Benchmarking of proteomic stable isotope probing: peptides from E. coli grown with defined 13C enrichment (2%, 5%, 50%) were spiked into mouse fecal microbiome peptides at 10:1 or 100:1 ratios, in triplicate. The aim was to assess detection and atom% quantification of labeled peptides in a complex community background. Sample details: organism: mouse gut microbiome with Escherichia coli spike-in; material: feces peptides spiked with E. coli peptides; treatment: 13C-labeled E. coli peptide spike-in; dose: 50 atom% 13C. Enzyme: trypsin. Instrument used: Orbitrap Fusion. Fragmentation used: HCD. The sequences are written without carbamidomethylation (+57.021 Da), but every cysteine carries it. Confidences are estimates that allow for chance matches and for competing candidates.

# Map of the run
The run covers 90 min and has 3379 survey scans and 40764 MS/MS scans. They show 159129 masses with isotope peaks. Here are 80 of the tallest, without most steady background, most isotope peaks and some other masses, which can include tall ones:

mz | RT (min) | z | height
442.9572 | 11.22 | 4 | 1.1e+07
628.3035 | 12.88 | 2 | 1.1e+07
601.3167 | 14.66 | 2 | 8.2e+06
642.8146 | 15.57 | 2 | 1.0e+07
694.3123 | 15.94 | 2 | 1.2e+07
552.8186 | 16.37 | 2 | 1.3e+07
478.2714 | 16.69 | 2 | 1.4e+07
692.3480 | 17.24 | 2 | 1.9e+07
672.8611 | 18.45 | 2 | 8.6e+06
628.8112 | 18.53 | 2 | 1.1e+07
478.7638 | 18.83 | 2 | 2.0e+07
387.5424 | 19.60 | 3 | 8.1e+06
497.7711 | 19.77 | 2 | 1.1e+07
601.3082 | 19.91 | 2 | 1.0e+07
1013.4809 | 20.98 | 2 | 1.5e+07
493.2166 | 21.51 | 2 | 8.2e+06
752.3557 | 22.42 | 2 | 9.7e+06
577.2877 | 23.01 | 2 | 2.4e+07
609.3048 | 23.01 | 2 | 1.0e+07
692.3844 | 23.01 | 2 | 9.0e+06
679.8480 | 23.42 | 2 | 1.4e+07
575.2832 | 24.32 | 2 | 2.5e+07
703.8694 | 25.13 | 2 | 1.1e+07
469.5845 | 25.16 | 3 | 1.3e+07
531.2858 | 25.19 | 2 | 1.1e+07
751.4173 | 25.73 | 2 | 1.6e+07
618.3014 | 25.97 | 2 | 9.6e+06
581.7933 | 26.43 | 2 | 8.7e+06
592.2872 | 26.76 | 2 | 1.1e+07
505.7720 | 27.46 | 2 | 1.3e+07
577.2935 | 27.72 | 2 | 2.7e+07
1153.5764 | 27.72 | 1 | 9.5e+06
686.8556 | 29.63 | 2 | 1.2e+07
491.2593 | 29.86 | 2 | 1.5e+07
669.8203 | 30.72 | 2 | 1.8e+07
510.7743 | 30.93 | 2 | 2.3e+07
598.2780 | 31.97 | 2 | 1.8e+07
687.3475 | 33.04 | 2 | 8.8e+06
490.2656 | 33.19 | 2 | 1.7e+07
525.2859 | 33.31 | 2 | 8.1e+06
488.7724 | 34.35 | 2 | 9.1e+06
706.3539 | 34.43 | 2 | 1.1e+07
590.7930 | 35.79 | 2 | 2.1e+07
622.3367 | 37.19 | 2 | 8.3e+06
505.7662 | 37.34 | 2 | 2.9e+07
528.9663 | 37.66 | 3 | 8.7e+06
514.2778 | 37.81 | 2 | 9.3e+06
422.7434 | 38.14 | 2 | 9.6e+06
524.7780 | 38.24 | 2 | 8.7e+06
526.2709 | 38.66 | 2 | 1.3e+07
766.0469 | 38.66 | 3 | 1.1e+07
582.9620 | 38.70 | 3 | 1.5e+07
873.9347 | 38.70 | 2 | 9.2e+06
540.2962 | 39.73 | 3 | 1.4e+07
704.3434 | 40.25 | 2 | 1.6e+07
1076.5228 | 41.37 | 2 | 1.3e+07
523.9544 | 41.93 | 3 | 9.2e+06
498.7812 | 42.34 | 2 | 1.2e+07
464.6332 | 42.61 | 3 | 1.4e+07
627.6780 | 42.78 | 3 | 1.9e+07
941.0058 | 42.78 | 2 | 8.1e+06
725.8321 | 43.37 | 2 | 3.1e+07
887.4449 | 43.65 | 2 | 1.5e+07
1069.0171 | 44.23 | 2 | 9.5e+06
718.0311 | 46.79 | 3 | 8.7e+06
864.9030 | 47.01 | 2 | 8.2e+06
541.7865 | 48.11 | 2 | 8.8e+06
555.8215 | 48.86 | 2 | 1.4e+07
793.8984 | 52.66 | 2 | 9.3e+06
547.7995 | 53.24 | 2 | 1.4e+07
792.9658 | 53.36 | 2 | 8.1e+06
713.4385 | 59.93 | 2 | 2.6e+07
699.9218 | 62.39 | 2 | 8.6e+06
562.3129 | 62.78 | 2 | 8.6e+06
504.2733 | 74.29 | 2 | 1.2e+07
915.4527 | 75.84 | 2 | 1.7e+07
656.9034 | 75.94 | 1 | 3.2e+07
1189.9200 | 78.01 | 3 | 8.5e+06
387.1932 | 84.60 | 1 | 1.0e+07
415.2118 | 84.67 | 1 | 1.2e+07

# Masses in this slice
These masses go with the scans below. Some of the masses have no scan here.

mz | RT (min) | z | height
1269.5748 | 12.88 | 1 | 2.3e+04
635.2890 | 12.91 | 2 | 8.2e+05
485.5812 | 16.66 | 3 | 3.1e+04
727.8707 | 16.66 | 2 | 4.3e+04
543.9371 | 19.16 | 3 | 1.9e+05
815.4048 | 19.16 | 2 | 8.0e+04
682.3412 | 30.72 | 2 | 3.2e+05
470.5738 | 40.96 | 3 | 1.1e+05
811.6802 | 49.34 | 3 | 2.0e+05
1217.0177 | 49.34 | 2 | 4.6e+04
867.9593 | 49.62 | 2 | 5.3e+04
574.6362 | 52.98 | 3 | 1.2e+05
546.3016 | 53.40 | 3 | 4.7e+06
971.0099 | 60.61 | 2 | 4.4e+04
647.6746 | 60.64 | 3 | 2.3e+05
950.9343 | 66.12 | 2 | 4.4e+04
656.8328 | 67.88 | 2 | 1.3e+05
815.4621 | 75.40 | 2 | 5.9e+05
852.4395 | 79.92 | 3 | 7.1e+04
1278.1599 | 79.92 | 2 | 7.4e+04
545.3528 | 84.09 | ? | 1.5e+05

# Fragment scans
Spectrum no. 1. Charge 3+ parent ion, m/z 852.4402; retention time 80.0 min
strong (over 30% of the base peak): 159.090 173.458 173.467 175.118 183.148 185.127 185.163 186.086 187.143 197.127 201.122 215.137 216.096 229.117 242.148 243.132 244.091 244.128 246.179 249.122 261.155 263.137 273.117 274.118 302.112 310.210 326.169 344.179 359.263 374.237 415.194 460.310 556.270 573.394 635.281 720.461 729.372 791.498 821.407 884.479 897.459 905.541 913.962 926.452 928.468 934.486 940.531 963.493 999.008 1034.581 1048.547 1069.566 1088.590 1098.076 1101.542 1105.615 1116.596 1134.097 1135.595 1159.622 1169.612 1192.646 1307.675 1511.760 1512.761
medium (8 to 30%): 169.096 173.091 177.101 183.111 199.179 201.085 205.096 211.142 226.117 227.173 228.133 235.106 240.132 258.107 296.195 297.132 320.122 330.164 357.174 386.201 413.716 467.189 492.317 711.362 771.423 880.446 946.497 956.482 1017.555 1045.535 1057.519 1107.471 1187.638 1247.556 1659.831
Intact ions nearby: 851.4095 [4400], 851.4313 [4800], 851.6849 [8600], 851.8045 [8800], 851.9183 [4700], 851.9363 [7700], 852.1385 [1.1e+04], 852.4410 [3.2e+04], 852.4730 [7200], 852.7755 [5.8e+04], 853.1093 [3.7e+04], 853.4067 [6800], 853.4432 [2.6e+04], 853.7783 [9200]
Match: ITELTGNPAFGFDSAENAFLTLVK
ID confidence: 0.99
Marked peaks:
* 187.14 = a2
* 197.13 = b2-H2O
* 215.14 = b2
* 246.18 = y2
* 273.12 = int TGN
* 320.12 = int GFD
* 326.17 = b3-H2O
* 344.18 = b3
* 359.26 = y3
* 386.20 = int LTGN
* 460.31 = y4
* 467.19 = int FGFD
* 573.39 = y5
* 635.28 = int PAFGFD
* 711.36 = b7-H2O
* 720.46 = y6
* 729.37 = b7
* 791.50 = y7
* 821.41 = y15-NH3++
* 897.46 = b9
* 905.54 = y8
* 913.96 = y17++
* 1017.56 = y9-NH3
* 1034.58 = y9
* 1088.59 = y10-NH3
* 1101.54 = b11
* 1105.62 = y10
* 1192.65 = y11
* 1307.68 = y12
* 1511.76 = y14
* 1512.76 = y14 13C

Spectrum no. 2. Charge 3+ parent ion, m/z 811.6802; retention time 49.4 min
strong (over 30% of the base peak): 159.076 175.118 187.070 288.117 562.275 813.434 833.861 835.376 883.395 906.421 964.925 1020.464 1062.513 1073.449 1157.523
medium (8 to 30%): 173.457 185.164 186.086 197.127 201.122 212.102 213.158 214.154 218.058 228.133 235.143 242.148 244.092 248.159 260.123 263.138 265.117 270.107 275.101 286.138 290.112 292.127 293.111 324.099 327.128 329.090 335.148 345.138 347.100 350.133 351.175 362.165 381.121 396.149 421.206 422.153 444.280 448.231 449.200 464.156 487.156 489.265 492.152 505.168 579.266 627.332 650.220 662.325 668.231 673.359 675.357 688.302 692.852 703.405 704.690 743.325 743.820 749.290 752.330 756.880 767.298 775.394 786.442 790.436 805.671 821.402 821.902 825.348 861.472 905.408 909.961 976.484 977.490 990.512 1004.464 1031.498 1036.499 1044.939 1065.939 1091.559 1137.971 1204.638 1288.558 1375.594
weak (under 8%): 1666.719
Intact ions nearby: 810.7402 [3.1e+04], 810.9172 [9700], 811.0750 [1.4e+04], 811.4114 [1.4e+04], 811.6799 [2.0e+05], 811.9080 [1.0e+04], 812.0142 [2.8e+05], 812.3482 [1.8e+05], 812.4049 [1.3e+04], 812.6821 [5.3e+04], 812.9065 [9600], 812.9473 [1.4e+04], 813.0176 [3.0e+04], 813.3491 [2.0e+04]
Match: TGEGCFVYQSM[+15.9949]HNACLNLCR
ID confidence: 0.99
Marked peaks:
* 159.08 = b2
* 175.12 = y1
* 244.09 = int GEG
* 260.12 = a3
* 270.11 = b3-H2O
* 288.12 = b3
* 327.13 = b4-H2O
* 329.09 = int EGC-H2O
* 335.15 = y2
* 345.14 = b4
* 347.10 = int EGC
* 448.23 = y3
* 487.16 = b5-H2O
* 505.17 = b5
* 562.28 = y4
* 579.27 = y9++
* 675.36 = y5
* 805.67 = parent-H2O+++
* 906.42 = y7
* 964.93 = y15++
* 1020.46 = y8
* 1044.94 = y16++
* 1073.45 = y17++
* 1137.97 = y18++
* 1157.52 = y9

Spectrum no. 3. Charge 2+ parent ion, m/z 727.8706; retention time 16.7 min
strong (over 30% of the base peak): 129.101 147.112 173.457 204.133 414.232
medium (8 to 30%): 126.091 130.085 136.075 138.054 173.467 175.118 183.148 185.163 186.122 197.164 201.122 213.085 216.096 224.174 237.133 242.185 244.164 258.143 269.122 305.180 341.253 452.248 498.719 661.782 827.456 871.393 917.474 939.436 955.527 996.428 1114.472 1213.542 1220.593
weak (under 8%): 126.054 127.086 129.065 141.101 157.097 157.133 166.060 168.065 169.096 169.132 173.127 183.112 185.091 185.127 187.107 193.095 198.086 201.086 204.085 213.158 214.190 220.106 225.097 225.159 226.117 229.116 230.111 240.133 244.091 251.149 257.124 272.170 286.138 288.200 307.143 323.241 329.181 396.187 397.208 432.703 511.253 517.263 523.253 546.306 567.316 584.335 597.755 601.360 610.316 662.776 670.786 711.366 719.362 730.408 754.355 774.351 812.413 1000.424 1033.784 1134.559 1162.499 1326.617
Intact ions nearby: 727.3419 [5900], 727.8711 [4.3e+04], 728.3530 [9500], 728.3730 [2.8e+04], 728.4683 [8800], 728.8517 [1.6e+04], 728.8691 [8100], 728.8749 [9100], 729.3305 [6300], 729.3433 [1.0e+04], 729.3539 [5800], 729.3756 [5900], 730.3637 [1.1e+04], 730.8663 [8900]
Match: KLVNECTGTFTGK
ID confidence: 0.99
Marked peaks:
* 129.10 = y1-H2O
* 130.09 = y1-NH3
* 147.11 = y1
* 186.12 = y2-H2O
* 187.11 = y2-NH3
* 204.13 = y2
* 214.19 = a2
* 224.17 = b2-H2O
* 225.16 = b2-NH3
* 242.19 = b2
* 305.18 = y3
* 323.24 = b3-H2O
* 341.25 = b3
* 452.25 = y4
* 567.32 = b5-NH3
* 584.34 = b5
* 610.32 = y6
* 711.37 = y7
* 871.39 = y8
* 1000.42 = y9
* 1114.47 = y10
* 1213.54 = y11
* 1326.62 = y12

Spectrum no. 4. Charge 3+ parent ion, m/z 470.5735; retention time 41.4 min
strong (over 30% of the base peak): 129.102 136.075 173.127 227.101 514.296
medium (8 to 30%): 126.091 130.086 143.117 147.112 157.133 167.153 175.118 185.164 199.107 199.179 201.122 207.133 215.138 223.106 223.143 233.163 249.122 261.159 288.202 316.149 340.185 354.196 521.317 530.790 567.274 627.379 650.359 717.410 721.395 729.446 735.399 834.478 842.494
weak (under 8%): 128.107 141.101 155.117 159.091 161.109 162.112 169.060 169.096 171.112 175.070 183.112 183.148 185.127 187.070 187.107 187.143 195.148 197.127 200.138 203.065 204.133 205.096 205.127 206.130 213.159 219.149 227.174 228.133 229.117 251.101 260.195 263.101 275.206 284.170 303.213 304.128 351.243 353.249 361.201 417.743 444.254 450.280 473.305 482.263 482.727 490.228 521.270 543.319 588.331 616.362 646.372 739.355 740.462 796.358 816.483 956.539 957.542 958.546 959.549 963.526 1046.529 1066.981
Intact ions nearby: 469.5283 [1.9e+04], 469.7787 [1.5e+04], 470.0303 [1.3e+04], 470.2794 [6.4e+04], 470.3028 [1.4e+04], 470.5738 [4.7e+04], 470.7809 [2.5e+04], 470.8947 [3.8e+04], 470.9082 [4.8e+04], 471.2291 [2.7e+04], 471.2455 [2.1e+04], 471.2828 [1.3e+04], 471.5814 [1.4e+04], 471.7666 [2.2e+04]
Match: EGYPEIAEAFKR
ID confidence: 0.99
Marked peaks:
* 136.08 = Imm-Y
* 169.06 = b2-H2O
* 175.12 = y1
* 187.07 = b2
* 261.16 = y4++
* 303.21 = y2
* 340.19 = int PEI
* 354.20 = y9+++
* 361.20 = y6++
* 417.74 = y7++
* 450.28 = y3
* 482.26 = y8++
* 521.32 = y4
* 530.79 = y9++
* 650.36 = y5
* 721.40 = y6
* 834.48 = y7
* 963.53 = y8

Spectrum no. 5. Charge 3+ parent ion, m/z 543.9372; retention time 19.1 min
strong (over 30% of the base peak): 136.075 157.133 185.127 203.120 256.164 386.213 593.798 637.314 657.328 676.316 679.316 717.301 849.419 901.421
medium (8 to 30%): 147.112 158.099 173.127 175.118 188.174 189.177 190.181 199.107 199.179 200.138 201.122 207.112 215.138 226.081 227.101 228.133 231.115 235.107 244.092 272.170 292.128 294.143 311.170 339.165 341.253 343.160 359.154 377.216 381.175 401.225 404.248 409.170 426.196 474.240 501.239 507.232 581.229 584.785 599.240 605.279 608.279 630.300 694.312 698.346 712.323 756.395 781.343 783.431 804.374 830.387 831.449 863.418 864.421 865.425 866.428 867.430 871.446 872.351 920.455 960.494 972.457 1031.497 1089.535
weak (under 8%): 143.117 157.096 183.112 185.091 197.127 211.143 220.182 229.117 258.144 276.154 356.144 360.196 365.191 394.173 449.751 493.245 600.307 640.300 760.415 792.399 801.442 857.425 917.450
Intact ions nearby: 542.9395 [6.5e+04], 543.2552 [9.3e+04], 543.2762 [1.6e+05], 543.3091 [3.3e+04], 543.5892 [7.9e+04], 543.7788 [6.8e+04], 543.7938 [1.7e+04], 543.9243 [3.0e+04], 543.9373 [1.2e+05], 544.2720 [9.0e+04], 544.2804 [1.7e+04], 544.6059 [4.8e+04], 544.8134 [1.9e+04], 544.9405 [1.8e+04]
Match: ENISPEEADQIKEK
ID confidence: 0.99
Marked peaks:
* 147.11 = y1
* 226.08 = b2-H2O
* 244.09 = b2
* 258.14 = y2-H2O
* 276.15 = y2
* 339.17 = b3-H2O
* 404.25 = y3
* 426.20 = b4-H2O
* 593.80 = y10++
* 637.31 = y11++
* 760.42 = y6
* 831.45 = y7
* 960.49 = y8
* 1089.54 = y9
Likely co-fragmented peptide: SHTEGSLCVGVDPNR (3+, m/z 543.26): y1 175.12, y3 386.21, y4 501.24, b6 599.24, y5 600.31, y6 657.33, b7 712.32, y7 756.40, b8 872.35

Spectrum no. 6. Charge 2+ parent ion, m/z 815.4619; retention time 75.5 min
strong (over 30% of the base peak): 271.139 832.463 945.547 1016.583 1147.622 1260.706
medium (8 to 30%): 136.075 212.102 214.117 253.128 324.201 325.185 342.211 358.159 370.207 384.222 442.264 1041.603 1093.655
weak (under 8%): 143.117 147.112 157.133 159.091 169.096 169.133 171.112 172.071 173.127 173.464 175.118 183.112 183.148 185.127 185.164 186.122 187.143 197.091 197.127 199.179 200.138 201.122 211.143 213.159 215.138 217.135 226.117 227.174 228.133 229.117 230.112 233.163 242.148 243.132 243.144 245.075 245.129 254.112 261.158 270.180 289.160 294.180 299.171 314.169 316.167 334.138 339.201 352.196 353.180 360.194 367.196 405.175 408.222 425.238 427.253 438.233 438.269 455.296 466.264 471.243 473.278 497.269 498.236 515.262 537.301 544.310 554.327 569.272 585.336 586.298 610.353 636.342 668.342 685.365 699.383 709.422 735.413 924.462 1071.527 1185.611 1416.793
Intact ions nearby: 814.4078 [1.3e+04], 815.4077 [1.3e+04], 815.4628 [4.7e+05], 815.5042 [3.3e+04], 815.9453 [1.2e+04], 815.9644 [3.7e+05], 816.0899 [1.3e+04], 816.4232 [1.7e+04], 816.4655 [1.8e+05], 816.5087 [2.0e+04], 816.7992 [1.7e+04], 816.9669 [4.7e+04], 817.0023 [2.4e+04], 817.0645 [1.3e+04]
Match: VNGVLMALPVYLAGGR
ID confidence: 0.99
Marked peaks:
* 136.08 = Imm-Y
* 157.13 = int AL-CO
* 169.13 = int PV-CO
* 172.07 = int NG
* 175.12 = y1
* 183.15 = int LP-CO
* 185.13 = int AL
* 185.16 = int VL-CO
* 186.12 = a2
* 197.09 = b2-NH3
* 197.13 = int PV
* 211.14 = int LP
* 213.16 = int VL
* 214.12 = b2
* 217.14 = int LM-CO
* 242.15 = int LAG
* 243.14 = a3
* 245.13 = int LM
* 253.13 = b3-H2O
* 254.11 = b3-NH3
* 270.18 = int GVL
* 271.14 = b3
* 289.16 = y3
* 299.17 = int LAGG
* 316.17 = int LMA
* 342.21 = a4
* 352.20 = b4-H2O
* 353.18 = b4-NH3
* 360.19 = y4
* 370.21 = b4
* 384.22 = int NGVL
* 408.22 = y8-NH3++
* 466.26 = b5-NH3
* 473.28 = y5
* 544.31 = int PVYLA
* 636.34 = y6
* 668.34 = b7-NH3
* 685.37 = b7
* 735.41 = y7
* 832.46 = y8
* 945.55 = y9
* 1016.58 = y10
* 1147.62 = y11
* 1260.71 = y12
* 1416.79 = y14

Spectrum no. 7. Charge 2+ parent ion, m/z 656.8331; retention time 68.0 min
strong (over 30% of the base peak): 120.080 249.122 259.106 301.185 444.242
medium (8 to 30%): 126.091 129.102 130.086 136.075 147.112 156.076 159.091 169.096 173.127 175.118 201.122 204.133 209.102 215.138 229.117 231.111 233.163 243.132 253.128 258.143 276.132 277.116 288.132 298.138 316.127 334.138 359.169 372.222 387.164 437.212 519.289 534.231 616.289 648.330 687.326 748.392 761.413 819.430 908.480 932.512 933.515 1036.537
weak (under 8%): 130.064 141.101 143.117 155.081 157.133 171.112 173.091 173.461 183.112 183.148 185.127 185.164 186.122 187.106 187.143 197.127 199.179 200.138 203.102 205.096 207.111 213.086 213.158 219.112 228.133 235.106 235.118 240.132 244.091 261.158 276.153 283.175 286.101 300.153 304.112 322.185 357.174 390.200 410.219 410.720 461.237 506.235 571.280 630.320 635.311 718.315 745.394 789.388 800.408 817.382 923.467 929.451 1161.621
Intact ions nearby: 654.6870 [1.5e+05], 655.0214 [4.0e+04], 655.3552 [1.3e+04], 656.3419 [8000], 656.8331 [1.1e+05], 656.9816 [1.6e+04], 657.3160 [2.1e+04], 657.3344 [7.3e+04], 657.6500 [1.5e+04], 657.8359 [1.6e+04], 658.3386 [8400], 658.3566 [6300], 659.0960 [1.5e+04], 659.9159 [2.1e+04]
Match: EFGAFLEFAPGK
ID confidence: 0.75
Lower-ranked matches: EFGAFIEFAPGK (confidence 0.20)
The I/L forms fit the peaks equally well.
Marked peaks, assuming the first:
* 120.08 = Imm-F
* 129.10 = y1-H2O
* 130.09 = y1-NH3
* 147.11 = y1
* 186.12 = y2-H2O
* 187.11 = y2-NH3
* 204.13 = y2
* 249.12 = a2
* 259.11 = b2-H2O
* 276.13 = int FGA
* 277.12 = b2
* 283.18 = y3-H2O
* 301.19 = y3
* 316.13 = b3-H2O
* 334.14 = b3
* 372.22 = y4
* 387.16 = b4-H2O
* 390.20 = int FLE
* 461.24 = int AFLE
* 519.29 = y5
* 534.23 = b5-H2O
* 630.32 = y6-H2O
* 648.33 = y6
* 761.41 = y7
* 908.48 = y8
* 1036.54 = y10

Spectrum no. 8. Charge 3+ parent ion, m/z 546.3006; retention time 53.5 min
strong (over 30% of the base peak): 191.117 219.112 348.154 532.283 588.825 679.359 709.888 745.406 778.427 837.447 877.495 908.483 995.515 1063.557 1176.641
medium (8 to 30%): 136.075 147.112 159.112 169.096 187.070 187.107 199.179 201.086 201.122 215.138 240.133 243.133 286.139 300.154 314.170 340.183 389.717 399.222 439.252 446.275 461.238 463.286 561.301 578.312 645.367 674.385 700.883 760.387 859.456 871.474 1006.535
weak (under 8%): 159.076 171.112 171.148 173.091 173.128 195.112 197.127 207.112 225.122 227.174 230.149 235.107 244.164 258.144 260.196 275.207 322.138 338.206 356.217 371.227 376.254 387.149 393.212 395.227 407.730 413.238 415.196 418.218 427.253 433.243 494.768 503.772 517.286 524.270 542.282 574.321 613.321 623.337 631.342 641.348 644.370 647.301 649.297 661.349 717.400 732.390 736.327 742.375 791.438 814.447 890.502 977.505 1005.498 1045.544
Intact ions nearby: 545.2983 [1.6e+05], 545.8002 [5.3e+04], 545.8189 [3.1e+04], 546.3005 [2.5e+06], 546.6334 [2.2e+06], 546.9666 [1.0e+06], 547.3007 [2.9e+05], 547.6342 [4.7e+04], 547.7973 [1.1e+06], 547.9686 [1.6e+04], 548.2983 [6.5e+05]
Match: FAELLGEVVTN[+0.9840]STKK
ID confidence: 0.99
Marked peaks:
* 147.11 = y1
* 159.08 = int GE-CO
* 171.11 = int LG
* 173.09 = int AE-CO
* 173.13 = int VT-CO
* 187.07 = int GE
* 191.12 = a2
* 199.18 = int LL-CO
* 201.09 = int AE
* 201.12 = int VT
* 215.14 = int EL-CO
* 219.11 = b2
* 225.12 = int EL-H2O
* 227.17 = int LL
* 230.15 = int TK
* 243.13 = int EL
* 275.21 = y2
* 286.14 = int GEV
* 300.15 = int LGE
* 314.17 = int AEL
* 338.21 = int ELL-H2O
* 340.18 = y6++
* 348.15 = b3
* 356.22 = int ELL
* 376.25 = y3
* 389.72 = y7++
* 399.22 = int LGEV
* 413.24 = int ELLG
* 427.25 = int AELL
* 433.24 = a4
* 439.25 = y8++
* 461.24 = b4
* 463.29 = y4
* 494.77 = y9-H2O++
* 503.77 = y9++
* 532.28 = y10++
* 574.32 = b5
* 578.31 = y5
* 588.83 = y11++
* 631.34 = b6
* 645.37 = y12++
* 661.35 = y6-H2O
* 679.36 = y6
* 700.88 = y13-H2O++
* 709.89 = y13++
* 732.39 = a7
* 742.38 = b7-H2O
* 745.41 = y14++
* 760.39 = b7
* 778.43 = y7
* 859.46 = b8
* 877.50 = y8
* 1006.54 = y9
* 1045.54 = y10-H2O
* 1063.56 = y10
* 1176.64 = y11

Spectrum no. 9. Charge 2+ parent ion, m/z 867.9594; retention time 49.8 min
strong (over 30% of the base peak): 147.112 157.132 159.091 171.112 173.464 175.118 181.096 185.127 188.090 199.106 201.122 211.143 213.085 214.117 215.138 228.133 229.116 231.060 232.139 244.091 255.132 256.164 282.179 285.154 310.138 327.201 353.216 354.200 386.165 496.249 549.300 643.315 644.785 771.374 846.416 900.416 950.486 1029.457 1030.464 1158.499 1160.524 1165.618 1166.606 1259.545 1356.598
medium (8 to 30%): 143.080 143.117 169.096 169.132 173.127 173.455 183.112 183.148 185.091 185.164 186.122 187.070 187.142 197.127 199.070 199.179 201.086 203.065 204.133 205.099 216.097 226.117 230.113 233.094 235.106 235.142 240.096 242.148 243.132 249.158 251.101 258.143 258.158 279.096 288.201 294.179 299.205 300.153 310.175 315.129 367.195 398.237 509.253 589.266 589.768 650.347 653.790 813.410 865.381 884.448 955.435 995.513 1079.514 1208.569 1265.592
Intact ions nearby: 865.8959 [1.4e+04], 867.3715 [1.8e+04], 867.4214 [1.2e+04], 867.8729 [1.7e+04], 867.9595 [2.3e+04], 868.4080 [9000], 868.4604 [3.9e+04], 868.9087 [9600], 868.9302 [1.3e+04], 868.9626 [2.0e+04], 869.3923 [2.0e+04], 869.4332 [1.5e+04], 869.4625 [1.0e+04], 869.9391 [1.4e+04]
Match: ALAAAGDPALAYTPAAYK
ID confidence: 0.99
Marked peaks:
* 147.11 = y1
* 157.13 = a2
* 185.13 = b2
* 256.16 = b3
* 299.21 = a4
* 310.18 = y2
* 327.20 = b4
* 398.24 = b5
* 549.30 = y5
* 650.35 = y6
* 813.41 = y7
* 884.45 = y8
* 1165.62 = y11

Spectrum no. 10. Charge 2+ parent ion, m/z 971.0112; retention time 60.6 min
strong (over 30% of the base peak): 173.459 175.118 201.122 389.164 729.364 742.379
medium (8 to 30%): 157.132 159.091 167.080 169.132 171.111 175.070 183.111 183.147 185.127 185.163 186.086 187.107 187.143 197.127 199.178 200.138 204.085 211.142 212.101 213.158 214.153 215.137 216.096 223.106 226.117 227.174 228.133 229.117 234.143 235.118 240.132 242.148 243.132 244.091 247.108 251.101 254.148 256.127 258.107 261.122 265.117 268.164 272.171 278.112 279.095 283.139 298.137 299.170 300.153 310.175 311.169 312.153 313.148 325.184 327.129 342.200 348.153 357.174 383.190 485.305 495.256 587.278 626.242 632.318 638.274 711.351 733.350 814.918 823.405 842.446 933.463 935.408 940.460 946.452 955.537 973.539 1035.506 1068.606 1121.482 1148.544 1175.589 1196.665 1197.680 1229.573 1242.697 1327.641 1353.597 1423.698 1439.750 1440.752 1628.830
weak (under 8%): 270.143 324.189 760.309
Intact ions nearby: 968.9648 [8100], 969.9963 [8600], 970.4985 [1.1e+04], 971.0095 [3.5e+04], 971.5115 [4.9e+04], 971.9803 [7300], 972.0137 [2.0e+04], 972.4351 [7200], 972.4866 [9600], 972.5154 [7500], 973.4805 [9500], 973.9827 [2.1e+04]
Match: SSVDINEGALLLPHFNSK
ID confidence: 0.99
Marked peaks:
* 175.07 = b2
* 234.14 = y2
* 242.15 = int GAL
* 256.13 = b3-H2O
* 258.11 = int EGA
* 357.17 = int INE
* 389.16 = b4
* 495.26 = y4
* 632.32 = y5
* 711.35 = y6-H2O
* 729.36 = y6
* 842.45 = y7
* 955.54 = y8
* 1068.61 = y9
* 1196.67 = y11
* 1439.75 = y13
* 1440.75 = y13 13C

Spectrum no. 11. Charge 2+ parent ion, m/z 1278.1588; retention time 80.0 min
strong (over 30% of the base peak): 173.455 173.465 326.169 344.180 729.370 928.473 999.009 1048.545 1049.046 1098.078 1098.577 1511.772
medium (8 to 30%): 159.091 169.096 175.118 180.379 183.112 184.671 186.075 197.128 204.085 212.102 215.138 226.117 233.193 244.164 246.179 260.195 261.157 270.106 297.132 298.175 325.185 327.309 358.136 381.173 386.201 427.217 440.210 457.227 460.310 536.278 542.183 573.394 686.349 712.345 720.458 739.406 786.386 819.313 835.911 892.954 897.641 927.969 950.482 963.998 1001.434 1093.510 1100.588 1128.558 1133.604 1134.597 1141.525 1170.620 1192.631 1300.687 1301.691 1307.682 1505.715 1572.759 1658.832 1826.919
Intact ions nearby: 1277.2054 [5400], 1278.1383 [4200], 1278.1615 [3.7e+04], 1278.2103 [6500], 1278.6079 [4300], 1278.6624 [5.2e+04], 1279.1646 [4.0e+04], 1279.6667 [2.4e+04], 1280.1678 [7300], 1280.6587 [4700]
The same neutral mass as scan 1, at another charge and at about the same time. Shared peaks include that scan's b3, b7, y2, y4, y5, y6, y12 and y14.
Match: ITELTGNPAFGFDSAENAFLTLVK
ID confidence: 0.90
Marked peaks:
* 197.13 = b2-H2O
* 215.14 = b2
* 246.18 = y2
* 326.17 = b3-H2O
* 344.18 = b3
* 386.20 = int LTGN
* 460.31 = y4
* 573.39 = y5
* 712.35 = b7-NH3
* 720.46 = y6
* 729.37 = b7
* 1307.68 = y12
* 1511.77 = y14
* 1658.83 = y15
* 1826.92 = y17

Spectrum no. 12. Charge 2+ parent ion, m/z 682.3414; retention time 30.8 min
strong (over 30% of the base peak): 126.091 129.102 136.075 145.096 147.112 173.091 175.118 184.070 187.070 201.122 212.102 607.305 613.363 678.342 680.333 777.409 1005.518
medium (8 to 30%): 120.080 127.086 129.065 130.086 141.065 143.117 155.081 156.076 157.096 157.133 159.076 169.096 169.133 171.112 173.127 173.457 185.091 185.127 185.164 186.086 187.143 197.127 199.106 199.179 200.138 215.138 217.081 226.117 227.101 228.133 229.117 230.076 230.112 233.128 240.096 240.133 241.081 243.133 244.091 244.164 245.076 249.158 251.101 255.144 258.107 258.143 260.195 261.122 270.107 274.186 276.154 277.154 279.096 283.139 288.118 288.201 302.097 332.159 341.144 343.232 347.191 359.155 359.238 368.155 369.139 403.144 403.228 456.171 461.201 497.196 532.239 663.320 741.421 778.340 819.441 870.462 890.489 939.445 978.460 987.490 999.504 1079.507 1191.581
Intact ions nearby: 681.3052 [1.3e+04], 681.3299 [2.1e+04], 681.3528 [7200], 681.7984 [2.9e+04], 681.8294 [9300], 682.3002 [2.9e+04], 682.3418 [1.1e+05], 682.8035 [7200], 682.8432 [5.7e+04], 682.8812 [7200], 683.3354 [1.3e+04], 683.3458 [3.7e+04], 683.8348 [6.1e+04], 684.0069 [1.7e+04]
Match: ATGEDIVAPYAEK
ID confidence: 0.99
Marked peaks:
* 129.10 = y1-H2O
* 130.09 = y1-NH3
* 136.08 = Imm-Y
* 145.10 = a2
* 147.11 = y1
* 155.08 = b2-H2O
* 173.09 = b2
* 212.10 = b3-H2O
* 230.11 = b3
* 258.14 = y2-H2O
* 270.11 = int TGE-H2O
* 276.15 = y2
* 288.12 = int TGE
* 302.10 = int GED
* 332.16 = int APY
* 341.14 = b4-H2O
* 347.19 = y3
* 359.16 = b4
* 403.14 = int TGED
* 456.17 = b5-H2O
* 461.20 = int PYAE
* 607.31 = y5
* 678.34 = y6
* 777.41 = y7
* 890.49 = y8
* 1005.52 = y9
* 1191.58 = y11

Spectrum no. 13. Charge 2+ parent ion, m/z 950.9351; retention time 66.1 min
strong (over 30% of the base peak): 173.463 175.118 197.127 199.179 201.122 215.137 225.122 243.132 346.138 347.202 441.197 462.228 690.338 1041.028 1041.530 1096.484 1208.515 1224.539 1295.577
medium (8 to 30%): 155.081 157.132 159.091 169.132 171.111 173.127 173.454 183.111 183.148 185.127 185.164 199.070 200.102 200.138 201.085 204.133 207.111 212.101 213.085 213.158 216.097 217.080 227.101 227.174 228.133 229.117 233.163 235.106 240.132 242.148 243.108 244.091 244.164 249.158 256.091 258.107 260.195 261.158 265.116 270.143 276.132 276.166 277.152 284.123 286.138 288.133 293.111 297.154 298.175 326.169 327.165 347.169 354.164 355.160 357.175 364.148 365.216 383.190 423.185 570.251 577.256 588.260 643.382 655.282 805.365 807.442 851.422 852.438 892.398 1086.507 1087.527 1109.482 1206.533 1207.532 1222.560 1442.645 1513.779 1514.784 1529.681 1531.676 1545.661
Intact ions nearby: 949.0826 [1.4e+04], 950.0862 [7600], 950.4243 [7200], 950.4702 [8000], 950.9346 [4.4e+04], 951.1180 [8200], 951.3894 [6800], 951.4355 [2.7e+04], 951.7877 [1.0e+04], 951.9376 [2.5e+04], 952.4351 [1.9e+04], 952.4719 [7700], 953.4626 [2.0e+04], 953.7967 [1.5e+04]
Match: ELESFAQFGSDLDDATR
ID confidence: 0.99
Marked peaks:
* 175.12 = y1
* 215.14 = a2
* 225.12 = b2-H2O
* 243.13 = b2
* 276.17 = y2
* 346.14 = int ESF-H2O
* 347.17 = int FAQ
* 347.20 = y3
* 354.16 = b3-H2O
* 364.15 = int ESF
* 441.20 = b4-H2O
* 462.23 = y4
* 577.26 = y5
* 588.26 = b5-H2O
* 690.34 = y6
* 805.37 = b7
* 892.40 = y8
* 1096.48 = b10
* 1206.53 = y11-H2O
* 1224.54 = y11
* 1295.58 = y12
* 1442.65 = y13
* 1529.68 = y14

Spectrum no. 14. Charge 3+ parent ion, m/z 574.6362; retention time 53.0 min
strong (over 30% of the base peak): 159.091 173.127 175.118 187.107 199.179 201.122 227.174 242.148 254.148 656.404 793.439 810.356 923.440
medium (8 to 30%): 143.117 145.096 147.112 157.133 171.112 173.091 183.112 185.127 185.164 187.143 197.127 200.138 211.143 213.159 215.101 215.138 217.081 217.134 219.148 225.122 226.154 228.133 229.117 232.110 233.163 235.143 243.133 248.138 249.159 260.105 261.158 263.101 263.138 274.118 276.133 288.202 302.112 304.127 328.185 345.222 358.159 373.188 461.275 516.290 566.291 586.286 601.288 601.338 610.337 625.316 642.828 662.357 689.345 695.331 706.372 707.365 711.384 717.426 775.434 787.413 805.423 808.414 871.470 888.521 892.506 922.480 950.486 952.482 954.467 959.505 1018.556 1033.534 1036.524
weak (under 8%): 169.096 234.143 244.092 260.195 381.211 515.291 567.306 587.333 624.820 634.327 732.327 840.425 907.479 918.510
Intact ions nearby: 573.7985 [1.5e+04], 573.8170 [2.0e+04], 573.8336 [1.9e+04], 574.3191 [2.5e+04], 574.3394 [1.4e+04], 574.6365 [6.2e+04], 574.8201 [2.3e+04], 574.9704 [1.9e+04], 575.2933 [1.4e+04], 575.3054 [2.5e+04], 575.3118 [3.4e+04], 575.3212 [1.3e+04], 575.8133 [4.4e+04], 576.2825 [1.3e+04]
Match: DVLQQALNETGAHGLR
ID confidence: 0.90
Marked peaks:
* 175.12 = y1
* 187.11 = a2
* 215.10 = b2
* 288.20 = y2
* 328.19 = b3
* 345.22 = y3
* 566.29 = b5-H2O
* 610.34 = y6
* 624.82 = y12-H2O++
* 625.32 = y12-NH3++
* 689.35 = b13++
* 711.38 = y7
* 840.43 = y8
* 954.47 = y9

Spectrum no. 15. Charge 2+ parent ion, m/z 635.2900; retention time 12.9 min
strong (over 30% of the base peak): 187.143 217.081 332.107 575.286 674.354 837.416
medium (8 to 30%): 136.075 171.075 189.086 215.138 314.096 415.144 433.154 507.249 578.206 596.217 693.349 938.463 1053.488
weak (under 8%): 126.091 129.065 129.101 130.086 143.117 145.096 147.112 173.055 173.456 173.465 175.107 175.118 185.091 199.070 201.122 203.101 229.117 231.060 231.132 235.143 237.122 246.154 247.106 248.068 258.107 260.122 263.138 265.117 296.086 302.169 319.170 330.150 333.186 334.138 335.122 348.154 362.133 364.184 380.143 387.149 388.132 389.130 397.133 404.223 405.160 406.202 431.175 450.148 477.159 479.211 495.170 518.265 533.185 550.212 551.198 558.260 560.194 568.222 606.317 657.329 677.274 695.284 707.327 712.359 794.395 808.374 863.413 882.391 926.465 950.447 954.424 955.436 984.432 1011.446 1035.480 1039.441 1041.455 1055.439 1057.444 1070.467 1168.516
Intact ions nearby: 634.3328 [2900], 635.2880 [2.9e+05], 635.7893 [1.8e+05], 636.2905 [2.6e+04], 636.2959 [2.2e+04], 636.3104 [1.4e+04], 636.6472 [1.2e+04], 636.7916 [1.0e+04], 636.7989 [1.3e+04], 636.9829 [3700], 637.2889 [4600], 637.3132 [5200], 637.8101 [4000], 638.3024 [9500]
Match: TDDTYVGNASAR
ID confidence: 0.99
Marked peaks:
* 136.08 = Imm-Y
* 175.12 = y1
* 189.09 = a2
* 199.07 = b2-H2O
* 217.08 = b2
* 231.06 = int DD
* 235.14 = int YV-CO
* 237.12 = int TY-CO
* 246.15 = y2
* 247.11 = int TY-H2O
* 263.14 = int YV
* 265.12 = int TY
* 314.10 = b3-H2O
* 332.11 = b3
* 333.19 = y3
* 362.13 = int DTY-H2O
* 364.18 = int TYV
* 380.14 = int DTY
* 404.22 = y4
* 405.16 = a4
* 415.14 = b4-H2O
* 433.15 = b4
* 479.21 = int DTYV
* 495.17 = int DDTY
* 518.27 = y5
* 558.26 = y6-NH3
* 568.22 = a5
* 575.29 = y6
* 578.21 = b5-H2O
* 596.22 = b5
* 657.33 = y7-NH3
* 674.35 = y7
* 677.27 = b6-H2O
* 695.28 = b6
* 837.42 = y8
* 938.46 = y9
* 1035.48 = y10-H2O
* 1053.49 = y10
* 1168.52 = y11

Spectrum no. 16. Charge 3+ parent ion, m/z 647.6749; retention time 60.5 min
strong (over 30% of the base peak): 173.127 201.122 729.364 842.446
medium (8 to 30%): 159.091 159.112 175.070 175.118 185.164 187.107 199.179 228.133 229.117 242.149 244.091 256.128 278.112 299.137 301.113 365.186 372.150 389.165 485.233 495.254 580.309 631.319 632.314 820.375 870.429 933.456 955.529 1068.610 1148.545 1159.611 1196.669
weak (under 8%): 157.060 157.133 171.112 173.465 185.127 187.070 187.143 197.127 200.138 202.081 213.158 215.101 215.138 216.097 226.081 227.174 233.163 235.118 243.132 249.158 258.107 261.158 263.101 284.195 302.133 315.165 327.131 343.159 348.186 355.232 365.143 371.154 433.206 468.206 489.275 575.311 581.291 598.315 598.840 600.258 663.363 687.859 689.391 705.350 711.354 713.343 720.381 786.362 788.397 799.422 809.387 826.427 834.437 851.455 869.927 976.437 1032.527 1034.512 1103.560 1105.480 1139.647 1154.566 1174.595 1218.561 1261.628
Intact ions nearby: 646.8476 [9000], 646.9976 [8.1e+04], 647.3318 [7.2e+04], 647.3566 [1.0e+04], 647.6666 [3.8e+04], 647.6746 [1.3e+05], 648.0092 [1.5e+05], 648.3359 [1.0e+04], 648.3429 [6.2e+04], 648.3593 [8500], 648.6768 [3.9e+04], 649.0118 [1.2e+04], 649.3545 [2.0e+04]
Same neutral mass as scan 10, at another charge and at about the same time. Recurring here: that scan's b4, y4, y5, y6, y7, y8, y9 and y11.
Match: SSVDINEGALLLPHFNSK
ID confidence: 0.99
Marked peaks:
* 157.06 = b2-H2O
* 175.07 = b2
* 242.15 = int GAL
* 256.13 = b3-H2O
* 258.11 = int EGA
* 301.11 = int NEG
* 302.13 = int SVD
* 343.16 = int DIN
* 348.19 = y3
* 355.23 = int GALL
* 365.19 = y6++
* 371.15 = b4-H2O
* 372.15 = int NEGA
* 389.17 = b4
* 495.25 = y4
* 598.84 = y11++
* 632.31 = y5
* 663.36 = y12++
* 711.35 = y6-H2O
* 720.38 = y13++
* 729.36 = y6
* 834.44 = y15++
* 842.45 = y7
* 955.53 = y8
* 1068.61 = y9
* 1139.65 = y10
* 1196.67 = y11

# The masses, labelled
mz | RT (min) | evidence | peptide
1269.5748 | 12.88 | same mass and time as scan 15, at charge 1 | TDDTYVGNASAR
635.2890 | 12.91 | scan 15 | TDDTYVGNASAR
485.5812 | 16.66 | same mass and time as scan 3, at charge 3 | KLVNECTGTFTGK
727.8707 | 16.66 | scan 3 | KLVNECTGTFTGK
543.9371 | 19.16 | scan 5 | ENISPEEADQIKEK
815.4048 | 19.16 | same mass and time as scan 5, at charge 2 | ENISPEEADQIKEK
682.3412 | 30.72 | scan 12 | ATGEDIVAPYAEK
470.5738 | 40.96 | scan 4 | EGYPEIAEAFKR
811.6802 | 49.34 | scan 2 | TGEGCFVYQSM[+15.9949]HNACLNLCR
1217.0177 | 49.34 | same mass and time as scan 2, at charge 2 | TGEGCFVYQSM[+15.9949]HNACLNLCR
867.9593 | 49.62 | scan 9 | ALAAAGDPALAYTPAAYK
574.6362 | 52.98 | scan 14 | DVLQQALNETGAHGLR
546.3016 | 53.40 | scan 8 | FAELLGEVVTN[+0.9840]STKK
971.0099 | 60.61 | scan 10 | SSVDINEGALLLPHFNSK
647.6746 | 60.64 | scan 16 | SSVDINEGALLLPHFNSK
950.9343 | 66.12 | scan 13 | ELESFAQFGSDLDDATR
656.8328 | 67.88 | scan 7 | EFGAFLEFAPGK (I or L uncertain)
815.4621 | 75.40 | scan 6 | VNGVLMALPVYLAGGR
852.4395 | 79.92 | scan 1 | ITELTGNPAFGFDSAENAFLTLVK
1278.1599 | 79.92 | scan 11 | ITELTGNPAFGFDSAENAFLTLVK
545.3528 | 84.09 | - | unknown